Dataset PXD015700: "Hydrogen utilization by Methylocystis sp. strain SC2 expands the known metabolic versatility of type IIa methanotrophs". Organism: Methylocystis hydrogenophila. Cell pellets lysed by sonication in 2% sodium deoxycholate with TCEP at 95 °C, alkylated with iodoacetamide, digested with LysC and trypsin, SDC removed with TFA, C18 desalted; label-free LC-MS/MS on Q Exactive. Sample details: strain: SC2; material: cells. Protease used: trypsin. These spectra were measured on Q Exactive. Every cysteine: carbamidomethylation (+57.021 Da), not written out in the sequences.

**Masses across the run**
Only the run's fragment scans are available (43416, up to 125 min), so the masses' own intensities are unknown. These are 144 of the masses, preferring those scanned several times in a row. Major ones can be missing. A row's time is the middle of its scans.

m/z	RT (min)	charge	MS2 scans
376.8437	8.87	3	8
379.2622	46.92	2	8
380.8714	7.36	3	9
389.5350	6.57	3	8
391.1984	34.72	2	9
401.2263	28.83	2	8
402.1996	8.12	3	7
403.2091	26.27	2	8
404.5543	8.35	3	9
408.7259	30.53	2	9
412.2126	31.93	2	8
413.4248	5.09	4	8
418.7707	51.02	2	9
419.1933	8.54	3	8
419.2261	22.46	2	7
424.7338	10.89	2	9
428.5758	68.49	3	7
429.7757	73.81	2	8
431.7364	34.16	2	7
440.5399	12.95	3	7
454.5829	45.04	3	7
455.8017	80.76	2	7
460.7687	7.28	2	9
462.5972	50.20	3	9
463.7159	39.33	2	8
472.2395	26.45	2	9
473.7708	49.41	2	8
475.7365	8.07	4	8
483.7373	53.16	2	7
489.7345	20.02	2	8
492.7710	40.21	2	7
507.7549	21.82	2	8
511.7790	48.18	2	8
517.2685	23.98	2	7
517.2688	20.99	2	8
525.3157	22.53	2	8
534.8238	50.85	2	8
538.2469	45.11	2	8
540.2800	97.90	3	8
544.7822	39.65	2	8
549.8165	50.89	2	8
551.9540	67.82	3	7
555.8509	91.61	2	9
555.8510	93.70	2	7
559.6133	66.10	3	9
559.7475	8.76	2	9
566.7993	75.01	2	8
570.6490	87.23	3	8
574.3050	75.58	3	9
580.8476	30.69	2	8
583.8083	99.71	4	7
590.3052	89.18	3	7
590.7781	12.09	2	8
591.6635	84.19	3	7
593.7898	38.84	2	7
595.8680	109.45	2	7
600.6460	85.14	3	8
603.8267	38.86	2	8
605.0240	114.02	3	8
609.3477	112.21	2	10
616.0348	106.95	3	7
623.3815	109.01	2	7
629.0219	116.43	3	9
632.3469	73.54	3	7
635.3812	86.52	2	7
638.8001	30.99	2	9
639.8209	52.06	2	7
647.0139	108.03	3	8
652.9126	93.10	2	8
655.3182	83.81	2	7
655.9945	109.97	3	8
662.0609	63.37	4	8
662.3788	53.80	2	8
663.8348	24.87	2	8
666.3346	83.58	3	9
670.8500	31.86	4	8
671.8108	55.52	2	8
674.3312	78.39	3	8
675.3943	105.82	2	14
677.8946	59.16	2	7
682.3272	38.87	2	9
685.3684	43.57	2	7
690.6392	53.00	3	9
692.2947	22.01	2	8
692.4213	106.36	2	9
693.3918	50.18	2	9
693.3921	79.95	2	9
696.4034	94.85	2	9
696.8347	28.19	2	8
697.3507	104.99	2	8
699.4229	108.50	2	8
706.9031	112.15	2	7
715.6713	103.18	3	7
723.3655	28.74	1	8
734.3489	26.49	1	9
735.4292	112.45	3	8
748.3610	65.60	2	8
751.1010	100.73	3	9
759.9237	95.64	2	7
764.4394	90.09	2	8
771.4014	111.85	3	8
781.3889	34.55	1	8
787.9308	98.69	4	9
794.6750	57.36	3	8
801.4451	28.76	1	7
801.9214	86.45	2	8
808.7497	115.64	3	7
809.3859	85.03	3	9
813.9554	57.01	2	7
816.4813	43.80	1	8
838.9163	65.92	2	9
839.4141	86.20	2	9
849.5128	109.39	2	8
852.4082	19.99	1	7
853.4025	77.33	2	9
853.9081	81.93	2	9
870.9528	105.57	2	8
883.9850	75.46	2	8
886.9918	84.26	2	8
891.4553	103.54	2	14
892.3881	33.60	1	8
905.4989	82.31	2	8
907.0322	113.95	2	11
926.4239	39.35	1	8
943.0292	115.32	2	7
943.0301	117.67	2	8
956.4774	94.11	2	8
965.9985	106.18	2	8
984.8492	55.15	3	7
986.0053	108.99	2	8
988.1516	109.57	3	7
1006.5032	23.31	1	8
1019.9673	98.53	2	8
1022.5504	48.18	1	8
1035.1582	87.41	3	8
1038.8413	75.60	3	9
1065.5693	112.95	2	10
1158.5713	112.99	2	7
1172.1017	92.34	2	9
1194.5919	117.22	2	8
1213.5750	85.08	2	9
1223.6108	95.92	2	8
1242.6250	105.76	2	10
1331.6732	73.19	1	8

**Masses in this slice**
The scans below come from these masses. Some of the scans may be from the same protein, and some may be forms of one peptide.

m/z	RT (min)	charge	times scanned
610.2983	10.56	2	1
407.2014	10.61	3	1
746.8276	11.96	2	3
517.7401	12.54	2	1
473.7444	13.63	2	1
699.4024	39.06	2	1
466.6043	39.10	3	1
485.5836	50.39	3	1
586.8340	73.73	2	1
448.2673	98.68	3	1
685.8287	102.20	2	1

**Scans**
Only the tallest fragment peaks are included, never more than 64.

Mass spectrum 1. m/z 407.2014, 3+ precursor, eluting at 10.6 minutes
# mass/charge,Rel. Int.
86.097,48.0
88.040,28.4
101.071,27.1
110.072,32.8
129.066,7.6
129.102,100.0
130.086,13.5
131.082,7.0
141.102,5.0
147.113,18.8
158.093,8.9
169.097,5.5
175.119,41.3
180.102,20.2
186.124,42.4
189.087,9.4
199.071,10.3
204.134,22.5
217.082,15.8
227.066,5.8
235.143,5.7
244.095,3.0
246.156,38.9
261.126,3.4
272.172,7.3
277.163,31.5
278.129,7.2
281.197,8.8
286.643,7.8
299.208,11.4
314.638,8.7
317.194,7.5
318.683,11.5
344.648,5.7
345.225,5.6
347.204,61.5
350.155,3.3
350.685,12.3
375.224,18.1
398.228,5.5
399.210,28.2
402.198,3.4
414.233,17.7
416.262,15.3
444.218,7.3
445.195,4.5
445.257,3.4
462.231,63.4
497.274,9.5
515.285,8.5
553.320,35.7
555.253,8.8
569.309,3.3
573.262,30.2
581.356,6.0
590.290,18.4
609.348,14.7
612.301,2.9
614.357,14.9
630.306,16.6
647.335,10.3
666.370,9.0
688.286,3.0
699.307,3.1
Proposed sequence: GKIDTDQDTAR, secure
From: UPF0262 protein EHO51_08900 (EHO51_08900, A0A3G8M538, Methylocystis rosea)
Assigned peaks: immonium L/I at 86.10 | immonium D at 88.04 | immonium Q at 101.07 | b3-H2O^2+ at 141.10 | y1-NH3 at 158.09 | b2-NH3 at 169.10 | y1 at 175.12 | b2 at 186.12 | int(DT-CO) at 189.09 | int(DT-H2O) at 199.07 | int(DT) at 217.08 | int(DQ) at 244.10 | y2 at 246.16 | b3-H2O at 281.20 | y5-H2O^2+ at 286.64 | b3 at 299.21 | y6-NH3^2+ at 344.65 | y3 at 347.20 | b4 at 414.23 | y4-H2O at 444.22 | int(IDTD) at 445.20 | y4 at 462.23 | b5-H2O at 497.27 | b5 at 515.29 | y5-NH3 at 573.26 | y5 at 590.29 | b6-H2O at 612.30 | b6 at 630.31 | y6-NH3 at 688.29

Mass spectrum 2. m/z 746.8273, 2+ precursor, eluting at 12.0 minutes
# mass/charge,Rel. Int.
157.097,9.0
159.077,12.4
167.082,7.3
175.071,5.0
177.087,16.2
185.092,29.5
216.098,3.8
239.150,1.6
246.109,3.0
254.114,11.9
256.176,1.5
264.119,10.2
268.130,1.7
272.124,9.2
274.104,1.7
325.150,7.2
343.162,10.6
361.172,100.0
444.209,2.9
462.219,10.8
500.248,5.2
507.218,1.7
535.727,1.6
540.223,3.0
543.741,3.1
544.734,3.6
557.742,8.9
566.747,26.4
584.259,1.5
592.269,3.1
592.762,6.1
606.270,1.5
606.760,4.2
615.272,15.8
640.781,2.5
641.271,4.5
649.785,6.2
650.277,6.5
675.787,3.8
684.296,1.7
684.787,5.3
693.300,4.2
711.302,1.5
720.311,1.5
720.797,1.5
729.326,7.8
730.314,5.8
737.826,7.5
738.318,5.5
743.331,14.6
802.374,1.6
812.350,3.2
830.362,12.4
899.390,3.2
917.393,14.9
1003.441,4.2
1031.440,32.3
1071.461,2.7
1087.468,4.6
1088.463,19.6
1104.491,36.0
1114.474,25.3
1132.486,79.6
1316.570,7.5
Proposed sequence: VREDDQSSNTPSSA, secure
From: DUF2063 domain-containing protein (EHO51_09555, A0A3G8M5E0, Methylocystis rosea)
Assigned peaks: int(PS-CO) at 157.10 | y2-H2O at 159.08 | int(PS-H2O) at 167.08 | int(SS) at 175.07 | y2 at 177.09 | int(PS) at 185.09 | int(QS) at 216.10 | b2-NH3 at 239.15 | y3-H2O at 246.11 | int(PSS-H2O) at 254.11 | b2 at 256.18 | y3 at 264.12 | int(PSS) at 272.12 | y4-H2O at 343.16 | y4 at 361.17 | y5-H2O at 444.21 | y5 at 462.22 | b4 at 500.25 | b9-H2O^2+ at 507.22 | b10-H2O^2+ at 557.74 | b10^2+ at 566.75 | b11-H2O^2+ at 606.27 | b11-NH3^2+ at 606.76 | b5 at 615.27 | b12-H2O^2+ at 649.79 | b12-NH3^2+ at 650.28 | b13-H2O^2+ at 693.30 | prec-H2O^2+ at 737.83 | prec-NH3^2+ at 738.32 | b6 at 743.33 | a7 at 802.37 | b7-H2O at 812.35 | b7 at 830.36 | b8-H2O at 899.39 | b8 at 917.39 | a9 at 1003.44 | b9 at 1031.44 | a10 at 1104.49 | b10-H2O at 1114.47 | b10 at 1132.49 | b12 at 1316.57

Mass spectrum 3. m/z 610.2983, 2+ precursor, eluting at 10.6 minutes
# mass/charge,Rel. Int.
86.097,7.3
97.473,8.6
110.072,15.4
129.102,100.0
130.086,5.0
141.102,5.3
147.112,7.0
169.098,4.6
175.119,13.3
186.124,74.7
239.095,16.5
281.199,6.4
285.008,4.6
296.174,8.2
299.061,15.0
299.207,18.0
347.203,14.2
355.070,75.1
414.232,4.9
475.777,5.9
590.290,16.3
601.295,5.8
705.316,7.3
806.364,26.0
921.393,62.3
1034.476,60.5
The same neutral mass as scan 1, in a different charge state and at about the same time. The peaks in common include that scan's b2, b3, b4, y1, y3 and y5.
Proposed sequence: GKIDTDQDTAR, secure
From: UPF0262 protein EHO51_08900 (EHO51_08900, A0A3G8M538, Methylocystis rosea)
Assigned peaks: immonium L/I at 86.10 | b2-NH3 at 169.10 | y1 at 175.12 | b2 at 186.12 | b3-H2O at 281.20 | b3 at 299.21 | y3 at 347.20 | b4 at 414.23 | y5 at 590.29 | prec-H2O^2+ at 601.30 | y6 at 705.32 | y7 at 806.36 | y8 at 921.39 | y9 at 1034.48

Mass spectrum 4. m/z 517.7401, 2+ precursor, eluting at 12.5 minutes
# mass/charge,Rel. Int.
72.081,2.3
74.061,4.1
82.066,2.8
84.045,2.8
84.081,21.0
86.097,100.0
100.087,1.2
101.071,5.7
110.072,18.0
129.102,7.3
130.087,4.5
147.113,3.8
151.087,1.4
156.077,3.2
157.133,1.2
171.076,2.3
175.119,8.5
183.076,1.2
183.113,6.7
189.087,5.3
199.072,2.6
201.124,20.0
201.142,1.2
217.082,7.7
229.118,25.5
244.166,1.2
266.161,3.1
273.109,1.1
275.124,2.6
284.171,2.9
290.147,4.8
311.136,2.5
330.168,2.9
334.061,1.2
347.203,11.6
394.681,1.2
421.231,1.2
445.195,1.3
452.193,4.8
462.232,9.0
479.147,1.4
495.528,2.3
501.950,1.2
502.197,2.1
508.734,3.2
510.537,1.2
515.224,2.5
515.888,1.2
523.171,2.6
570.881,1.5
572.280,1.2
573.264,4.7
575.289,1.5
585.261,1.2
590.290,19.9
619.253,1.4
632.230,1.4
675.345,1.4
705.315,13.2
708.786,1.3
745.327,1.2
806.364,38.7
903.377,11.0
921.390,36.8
Relative to scan 3, this peptide measures about 185.12 Da lighter. Shared peaks include that scan's y1, y3, y5, y6, y7 and y8. Shifted by that mass: scan 3's b4 to 229.12 (b2 here).
Proposed sequence: IDTDQDTAR, secure
From: UPF0262 protein EHO51_08900 (EHO51_08900, A0A3G8M538, Methylocystis rosea)
Assigned peaks: immonium T at 74.06 | immonium Q-NH3 at 84.05 | immonium L/I at 86.10 | immonium Q at 101.07 | y1 at 175.12 | int(DT-CO) at 189.09 | int(DT-H2O) at 199.07 | a2 at 201.12 | int(DT) at 217.08 | b2 at 229.12 | b3 at 330.17 | y3 at 347.20 | y7-H2O^2+ at 394.68 | b4 at 445.20 | y8-H2O^2+ at 452.19 | y4 at 462.23 | prec-H2O^2+ at 508.73 | y5-H2O at 572.28 | y5-NH3 at 573.26 | y5 at 590.29 | y6 at 705.32 | y7 at 806.36 | y8-H2O at 903.38 | y8 at 921.39

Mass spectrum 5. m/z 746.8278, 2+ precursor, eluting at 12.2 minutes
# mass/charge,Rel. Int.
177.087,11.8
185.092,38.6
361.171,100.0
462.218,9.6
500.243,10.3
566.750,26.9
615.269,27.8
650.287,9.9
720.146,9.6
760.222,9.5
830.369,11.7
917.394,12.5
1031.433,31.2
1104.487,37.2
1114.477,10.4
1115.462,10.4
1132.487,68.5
The same precursor as scan 2 and at about the same time. Recurring here: that scan's b7, b8, b9, b10, b10^2+, y2, y4 and y5.
Proposed sequence: VREDDQSSNTPSSA, secure
From: DUF2063 domain-containing protein (EHO51_09555, A0A3G8M5E0, Methylocystis rosea)
Assigned peaks: y2 at 177.09 | int(PS) at 185.09 | y4 at 361.17 | y5 at 462.22 | b4 at 500.24 | b10^2+ at 566.75 | b5 at 615.27 | b12-NH3^2+ at 650.29 | b7 at 830.37 | b8 at 917.39 | b9 at 1031.43 | a10 at 1104.49 | b10-H2O at 1114.48 | b10-NH3 at 1115.46 | b10 at 1132.49

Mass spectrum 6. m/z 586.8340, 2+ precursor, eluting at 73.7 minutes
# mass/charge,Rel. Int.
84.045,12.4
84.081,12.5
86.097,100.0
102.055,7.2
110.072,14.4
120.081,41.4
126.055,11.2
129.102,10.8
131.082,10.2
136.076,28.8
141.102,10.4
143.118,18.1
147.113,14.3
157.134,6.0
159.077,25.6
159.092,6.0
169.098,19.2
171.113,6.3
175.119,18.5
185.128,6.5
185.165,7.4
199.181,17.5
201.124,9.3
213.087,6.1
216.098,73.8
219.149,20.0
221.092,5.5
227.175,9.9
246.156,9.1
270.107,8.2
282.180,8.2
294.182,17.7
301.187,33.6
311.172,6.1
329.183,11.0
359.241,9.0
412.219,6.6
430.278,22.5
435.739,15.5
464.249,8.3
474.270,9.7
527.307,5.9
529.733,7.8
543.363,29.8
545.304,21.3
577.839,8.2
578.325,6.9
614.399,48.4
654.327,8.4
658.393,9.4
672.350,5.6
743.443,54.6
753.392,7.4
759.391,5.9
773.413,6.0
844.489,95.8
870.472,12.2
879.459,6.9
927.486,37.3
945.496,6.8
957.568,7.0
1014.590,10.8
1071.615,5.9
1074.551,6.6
Proposed sequence: TGGLTEALALAR, secure
From: Dipeptide epimerase (EHO51_13615, A0A3G8M708, Methylocystis rosea)
Assigned peaks: immonium E-H2O at 84.05 | immonium L/I at 86.10 | immonium E at 102.06 | a2 at 131.08 | int(GL-CO) at 143.12 | int(AL-CO) at 157.13 | b2 at 159.08 | int(GL) at 171.11 | y1 at 175.12 | int(AL) at 185.13 | b3 at 216.10 | y2 at 246.16 | a4 at 301.19 | b4-H2O at 311.17 | b4 at 329.18 | y3 at 359.24 | b5-H2O at 412.22 | y4 at 430.28 | y11-H2O^2+ at 527.31 | y5 at 543.36 | prec-NH3^2+ at 578.33 | y6 at 614.40 | y7 at 743.44 | y8 at 844.49 | y9 at 957.57 | y10 at 1014.59 | y11 at 1071.62
Another precursor seems to contribute: VFGPDLAEIGR, charge 2, m/z 587.32; its peaks: y4 at 474.27 | y5 at 545.30 | y6 at 658.39 | y7 at 773.41 | y8 at 870.47 | y9 at 927.49 | y10 at 1074.55

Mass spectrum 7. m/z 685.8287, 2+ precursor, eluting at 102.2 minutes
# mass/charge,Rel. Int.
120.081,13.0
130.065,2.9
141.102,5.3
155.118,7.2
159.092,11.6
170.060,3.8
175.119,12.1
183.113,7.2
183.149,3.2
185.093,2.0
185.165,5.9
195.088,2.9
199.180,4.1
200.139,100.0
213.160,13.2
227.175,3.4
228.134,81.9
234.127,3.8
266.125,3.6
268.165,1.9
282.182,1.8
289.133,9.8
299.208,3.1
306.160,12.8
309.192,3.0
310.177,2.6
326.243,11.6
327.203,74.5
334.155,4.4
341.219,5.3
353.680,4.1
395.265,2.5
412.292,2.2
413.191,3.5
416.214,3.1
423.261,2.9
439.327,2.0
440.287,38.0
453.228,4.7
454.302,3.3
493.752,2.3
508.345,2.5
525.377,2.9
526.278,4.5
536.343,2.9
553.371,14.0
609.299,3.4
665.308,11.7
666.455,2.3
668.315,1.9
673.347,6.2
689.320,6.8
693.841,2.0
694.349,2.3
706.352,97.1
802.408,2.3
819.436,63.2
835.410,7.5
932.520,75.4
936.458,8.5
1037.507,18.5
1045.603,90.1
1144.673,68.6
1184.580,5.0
Proposed sequence: WFTTGLPDFMR, secure
From: DUF2063 domain-containing protein (EHO51_09555, A0A3G8M5E0, Methylocystis rosea)
Assigned peaks: immonium F at 120.08 | immonium W at 159.09 | y1 at 175.12 | int(GLP) at 268.17 | y2-NH3 at 289.13 | y2 at 306.16 | b2 at 334.16 | y3 at 453.23 | y5 at 665.31 | b6 at 706.35 | y7 at 835.41 | y8 at 936.46 | y9 at 1037.51 | y10 at 1184.58
Another precursor seems to contribute: NIVLIIPSFAER, charge 2, m/z 686.40; its peaks: b2 at 228.13 | b3 at 327.20 | b4 at 440.29 | b5 at 553.37 | y5 at 609.30 | b6 at 666.46 | y7 at 819.44 | y8 at 932.52 | y9 at 1045.60 | y10 at 1144.67

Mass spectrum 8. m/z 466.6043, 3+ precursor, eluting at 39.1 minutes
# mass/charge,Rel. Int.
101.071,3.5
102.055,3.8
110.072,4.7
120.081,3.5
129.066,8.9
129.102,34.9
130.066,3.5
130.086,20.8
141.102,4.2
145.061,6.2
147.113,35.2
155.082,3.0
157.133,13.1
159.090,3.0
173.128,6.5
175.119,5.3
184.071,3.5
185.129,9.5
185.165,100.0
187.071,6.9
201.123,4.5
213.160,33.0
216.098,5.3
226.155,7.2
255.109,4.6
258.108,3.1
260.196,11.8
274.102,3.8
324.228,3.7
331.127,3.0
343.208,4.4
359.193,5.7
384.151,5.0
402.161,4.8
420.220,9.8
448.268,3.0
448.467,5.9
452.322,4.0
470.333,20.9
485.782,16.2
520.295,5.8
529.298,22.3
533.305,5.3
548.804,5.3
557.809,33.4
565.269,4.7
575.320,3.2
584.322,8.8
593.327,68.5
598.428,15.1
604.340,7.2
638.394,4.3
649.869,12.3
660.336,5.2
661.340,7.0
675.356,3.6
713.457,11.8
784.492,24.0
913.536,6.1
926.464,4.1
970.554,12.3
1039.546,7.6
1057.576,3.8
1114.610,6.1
Proposed sequence: VLAGSGEADKPLLK, secure
From: DUF2063 domain-containing protein (EHO51_09555, A0A3G8M5E0, Methylocystis rosea)
Assigned peaks: int(AG-CO) at 101.07 | immonium E at 102.06 | int(AG) at 129.07 | y1-H2O at 129.10 | y1-NH3 at 130.09 | int(GS) at 145.06 | y1 at 147.11 | int(LA-CO) at 157.13 | int(LA) at 185.13 | a2 at 185.17 | int(GE) at 187.07 | b2 at 213.16 | int(AGS) at 216.10 | int(KP) at 226.16 | int(GEA) at 258.11 | y2 at 260.20 | int(SGE) at 274.10 | int(PLL) at 324.23 | int(GSGE) at 331.13 | y8-H2O^2+ at 448.27 | y4-H2O at 452.32 | y4 at 470.33 | y9^2+ at 485.78 | y10-H2O^2+ at 520.30 | y10^2+ at 529.30 | y11-H2O^2+ at 548.80 | y11^2+ at 557.81 | y12-H2O^2+ at 584.32 | y12^2+ at 593.33 | y5 at 598.43 | y13^2+ at 649.87 | y6 at 713.46 | y7 at 784.49 | y8 at 913.54 | y9 at 970.55 | y11 at 1114.61

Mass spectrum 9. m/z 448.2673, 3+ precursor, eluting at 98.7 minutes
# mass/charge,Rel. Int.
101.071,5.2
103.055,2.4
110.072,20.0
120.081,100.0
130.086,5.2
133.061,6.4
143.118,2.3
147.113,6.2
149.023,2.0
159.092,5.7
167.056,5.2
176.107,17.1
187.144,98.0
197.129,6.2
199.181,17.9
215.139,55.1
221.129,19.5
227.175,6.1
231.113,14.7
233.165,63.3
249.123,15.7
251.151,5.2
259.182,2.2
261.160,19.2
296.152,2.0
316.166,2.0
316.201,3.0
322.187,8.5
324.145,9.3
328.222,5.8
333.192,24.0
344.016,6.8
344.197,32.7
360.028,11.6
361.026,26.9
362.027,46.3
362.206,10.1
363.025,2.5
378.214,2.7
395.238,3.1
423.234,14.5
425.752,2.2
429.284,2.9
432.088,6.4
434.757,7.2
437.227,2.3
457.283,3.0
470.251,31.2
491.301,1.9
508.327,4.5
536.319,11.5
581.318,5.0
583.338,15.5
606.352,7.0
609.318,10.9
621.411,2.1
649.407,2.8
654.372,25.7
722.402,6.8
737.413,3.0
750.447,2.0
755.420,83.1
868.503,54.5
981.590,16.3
Proposed sequence: IFTLITALHWK, probable or LFTLITALHWK, outside chance
From: UPF0262 protein EHO51_08900 (EHO51_08900, A0A3G8M538, Methylocystis rosea)
Assigned peaks for the first candidate: immonium H at 110.07 | immonium F at 120.08 | y1-NH3 at 130.09 | y1 at 147.11 | immonium W at 159.09 | int(TL-CO) at 187.14 | int(TL-H2O) at 197.13 | int(LI-CO) at 199.18 | int(TL) at 215.14 | int(FT-CO) at 221.13 | int(LI) at 227.18 | int(FT-H2O) at 231.11 | a2 at 233.17 | int(FT) at 249.12 | int(LH) at 251.15 | b2 at 261.16 | int(HW-CO) at 296.15 | y2-NH3 at 316.17 | int(ALH) at 322.19 | int(HW) at 324.15 | int(TLI) at 328.22 | y2 at 333.19 | b3-H2O at 344.20 | b3 at 362.21 | y6^2+ at 378.21 | int(TALH) at 423.23 | y7-H2O^2+ at 425.75 | y7^2+ at 434.76 | int(LHW) at 437.23 | b4-H2O at 457.28 | y3 at 470.25 | y8^2+ at 491.30 | y4 at 583.34 | y10-H2O^2+ at 606.35 | y5 at 654.37 | y6-H2O at 737.41 | y6 at 755.42 | y7 at 868.50 | y8 at 981.59

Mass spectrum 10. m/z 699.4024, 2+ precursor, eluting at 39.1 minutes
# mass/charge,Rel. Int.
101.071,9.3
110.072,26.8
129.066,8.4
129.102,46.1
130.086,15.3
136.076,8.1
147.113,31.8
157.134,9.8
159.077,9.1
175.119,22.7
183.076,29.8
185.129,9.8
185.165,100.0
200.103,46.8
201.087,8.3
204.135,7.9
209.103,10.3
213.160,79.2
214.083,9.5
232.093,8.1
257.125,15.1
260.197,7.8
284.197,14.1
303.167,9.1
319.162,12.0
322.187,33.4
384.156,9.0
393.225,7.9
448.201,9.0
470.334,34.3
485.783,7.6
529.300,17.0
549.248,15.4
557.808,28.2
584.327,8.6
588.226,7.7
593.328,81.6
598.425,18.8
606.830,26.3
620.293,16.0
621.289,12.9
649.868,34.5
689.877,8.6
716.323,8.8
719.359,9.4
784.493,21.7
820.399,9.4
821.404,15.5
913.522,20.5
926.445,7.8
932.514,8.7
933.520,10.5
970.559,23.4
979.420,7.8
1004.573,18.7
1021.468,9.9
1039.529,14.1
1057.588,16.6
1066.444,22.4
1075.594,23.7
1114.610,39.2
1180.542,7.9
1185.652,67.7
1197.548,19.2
Same neutral mass as scan 8, in a different charge state and at about the same time. Recurring here: scan 8's y7, y9, y9^2+, y10^2+, y11, y11^2+, y12^2+ and y13^2+.
Proposed sequence: VLAGSGEADKPLLK, secure
From: DUF2063 domain-containing protein (EHO51_09555, A0A3G8M5E0, Methylocystis rosea)
Assigned peaks: int(AG-CO) at 101.07 | int(AG) at 129.07 | y1-H2O at 129.10 | y1-NH3 at 130.09 | y1 at 147.11 | int(LA-CO) at 157.13 | int(EA-H2O) at 183.08 | int(LA) at 185.13 | a2 at 185.17 | int(EA) at 201.09 | b2 at 213.16 | y2 at 260.20 | b3 at 284.20 | y4 at 470.33 | y9^2+ at 485.78 | y10^2+ at 529.30 | y11^2+ at 557.81 | y12-H2O^2+ at 584.33 | y12^2+ at 593.33 | y5 at 598.43 | y13^2+ at 649.87 | y7 at 784.49 | y9 at 970.56 | y10 at 1057.59 | y11 at 1114.61 | y12 at 1185.65

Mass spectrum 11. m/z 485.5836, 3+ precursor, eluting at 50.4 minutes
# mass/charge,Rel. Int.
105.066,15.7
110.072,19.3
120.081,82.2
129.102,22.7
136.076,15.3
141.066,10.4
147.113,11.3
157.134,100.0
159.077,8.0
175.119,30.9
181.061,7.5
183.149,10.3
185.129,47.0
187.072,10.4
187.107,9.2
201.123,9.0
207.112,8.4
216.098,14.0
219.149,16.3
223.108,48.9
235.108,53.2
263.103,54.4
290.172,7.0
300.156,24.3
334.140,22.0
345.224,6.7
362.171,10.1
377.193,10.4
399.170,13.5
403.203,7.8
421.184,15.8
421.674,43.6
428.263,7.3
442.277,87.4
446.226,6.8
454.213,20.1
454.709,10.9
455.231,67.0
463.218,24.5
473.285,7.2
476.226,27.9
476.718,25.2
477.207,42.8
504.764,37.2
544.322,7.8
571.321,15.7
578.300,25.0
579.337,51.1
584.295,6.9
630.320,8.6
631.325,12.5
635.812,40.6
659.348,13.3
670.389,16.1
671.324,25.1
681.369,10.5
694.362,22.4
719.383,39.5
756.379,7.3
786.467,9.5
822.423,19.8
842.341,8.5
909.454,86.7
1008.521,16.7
Proposed sequence: LADFVSQDHPGLR, secure
From: DUF2063 domain-containing protein (EHO51_09555, A0A3G8M5E0, Methylocystis rosea)
Assigned peaks: immonium H at 110.07 | immonium F at 120.08 | a2 at 157.13 | int(AD-CO) at 159.08 | y1 at 175.12 | b2 at 185.13 | int(AD) at 187.07 | int(VS) at 187.11 | int(SQ) at 216.10 | int(DF-CO) at 235.11 | int(DF) at 263.10 | y5^2+ at 290.17 | b3 at 300.16 | int(ADF) at 334.14 | y3 at 345.22 | int(DFV) at 362.17 | y7-NH3^2+ at 403.20 | y4 at 442.28 | y8-H2O^2+ at 446.23 | y8^2+ at 455.23 | y9^2+ at 504.76 | y10^2+ at 578.30 | y5 at 579.34 | y11^2+ at 635.81 | y12^2+ at 671.32 | y6 at 694.36 | y7 at 822.42 | y8 at 909.45 | y9 at 1008.52

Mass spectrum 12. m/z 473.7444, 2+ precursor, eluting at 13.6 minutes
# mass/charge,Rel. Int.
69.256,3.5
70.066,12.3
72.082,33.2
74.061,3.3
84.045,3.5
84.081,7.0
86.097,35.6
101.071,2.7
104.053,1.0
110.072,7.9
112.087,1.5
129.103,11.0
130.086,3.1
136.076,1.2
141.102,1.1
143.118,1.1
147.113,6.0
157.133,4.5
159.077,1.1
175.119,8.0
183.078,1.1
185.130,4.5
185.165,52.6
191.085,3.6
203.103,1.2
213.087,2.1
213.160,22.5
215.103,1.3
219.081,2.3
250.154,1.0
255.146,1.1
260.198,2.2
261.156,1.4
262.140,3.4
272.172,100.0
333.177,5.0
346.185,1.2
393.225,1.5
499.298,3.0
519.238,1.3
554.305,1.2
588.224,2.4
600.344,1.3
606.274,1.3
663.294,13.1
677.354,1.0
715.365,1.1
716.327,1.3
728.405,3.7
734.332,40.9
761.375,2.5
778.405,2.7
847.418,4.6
Compared with scan 10, the neutral mass is about 451.32 Da lighter. Shared peaks include scan 10's b2 and y1. Shifted by that mass: that scan's y7 to 333.18 (y3 here), y9 to 519.24 (y5 here), y10 to 606.27 (y6 here), y11 to 663.29 (y7 here), y12 to 734.33 (y8 here).
Proposed sequence: VLAGSGEADK, secure
From: DUF2063 domain-containing protein (EHO51_09555, A0A3G8M5E0, Methylocystis rosea)
Assigned peaks: immonium V at 72.08 | immonium E-H2O at 84.05 | immonium K-NH3 at 84.08 | immonium L/I at 86.10 | y1-H2O at 129.10 | y1-NH3 at 130.09 | y1 at 147.11 | int(LA-CO) at 157.13 | int(LA) at 185.13 | a2 at 185.17 | b2 at 213.16 | y2 at 262.14 | y3 at 333.18 | y5 at 519.24 | y6 at 606.27 | y7 at 663.29 | y8-H2O at 716.33 | y8 at 734.33 | y9 at 847.42

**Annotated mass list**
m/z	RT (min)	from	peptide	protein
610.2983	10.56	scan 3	GKIDTDQDTAR	UPF0262 protein EHO51_08900 (A0A3G8M538)
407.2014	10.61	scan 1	GKIDTDQDTAR	UPF0262 protein EHO51_08900 (A0A3G8M538)
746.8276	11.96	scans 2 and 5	VREDDQSSNTPSSA	DUF2063 domain-containing protein (A0A3G8M5E0)
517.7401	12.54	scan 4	IDTDQDTAR	UPF0262 protein EHO51_08900 (A0A3G8M538)
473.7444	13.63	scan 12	VLAGSGEADK	DUF2063 domain-containing protein (A0A3G8M5E0)
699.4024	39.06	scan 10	VLAGSGEADKPLLK	DUF2063 domain-containing protein (A0A3G8M5E0)
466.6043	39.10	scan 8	VLAGSGEADKPLLK	DUF2063 domain-containing protein (A0A3G8M5E0)
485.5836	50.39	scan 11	LADFVSQDHPGLR	DUF2063 domain-containing protein (A0A3G8M5E0)
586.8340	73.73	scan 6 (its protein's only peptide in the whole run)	TGGLTEALALAR	Dipeptide epimerase (A0A3G8M708) (rests on one peptide)
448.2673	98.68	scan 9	IFTLITALHWK	UPF0262 protein EHO51_08900 (A0A3G8M538)
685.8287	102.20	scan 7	WFTTGLPDFMR	DUF2063 domain-containing protein (A0A3G8M5E0)

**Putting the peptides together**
- Scans 1, 3, 4 and 9: 3 peptides of UPF0262 protein EHO51_08900 (EHO51_08900, A0A3G8M538, Methylocystis rosea). These scans cover residues 136-146 and 148-158 of its 159 residues.
- Scans 2, 5, 7, 8, 10, 11 and 12: 5 peptides of DUF2063 domain-containing protein (EHO51_09555, A0A3G8M5E0, Methylocystis rosea). These scans cover residues 14-27, 53-65, 93-103 and 266-279 of its 279 residues.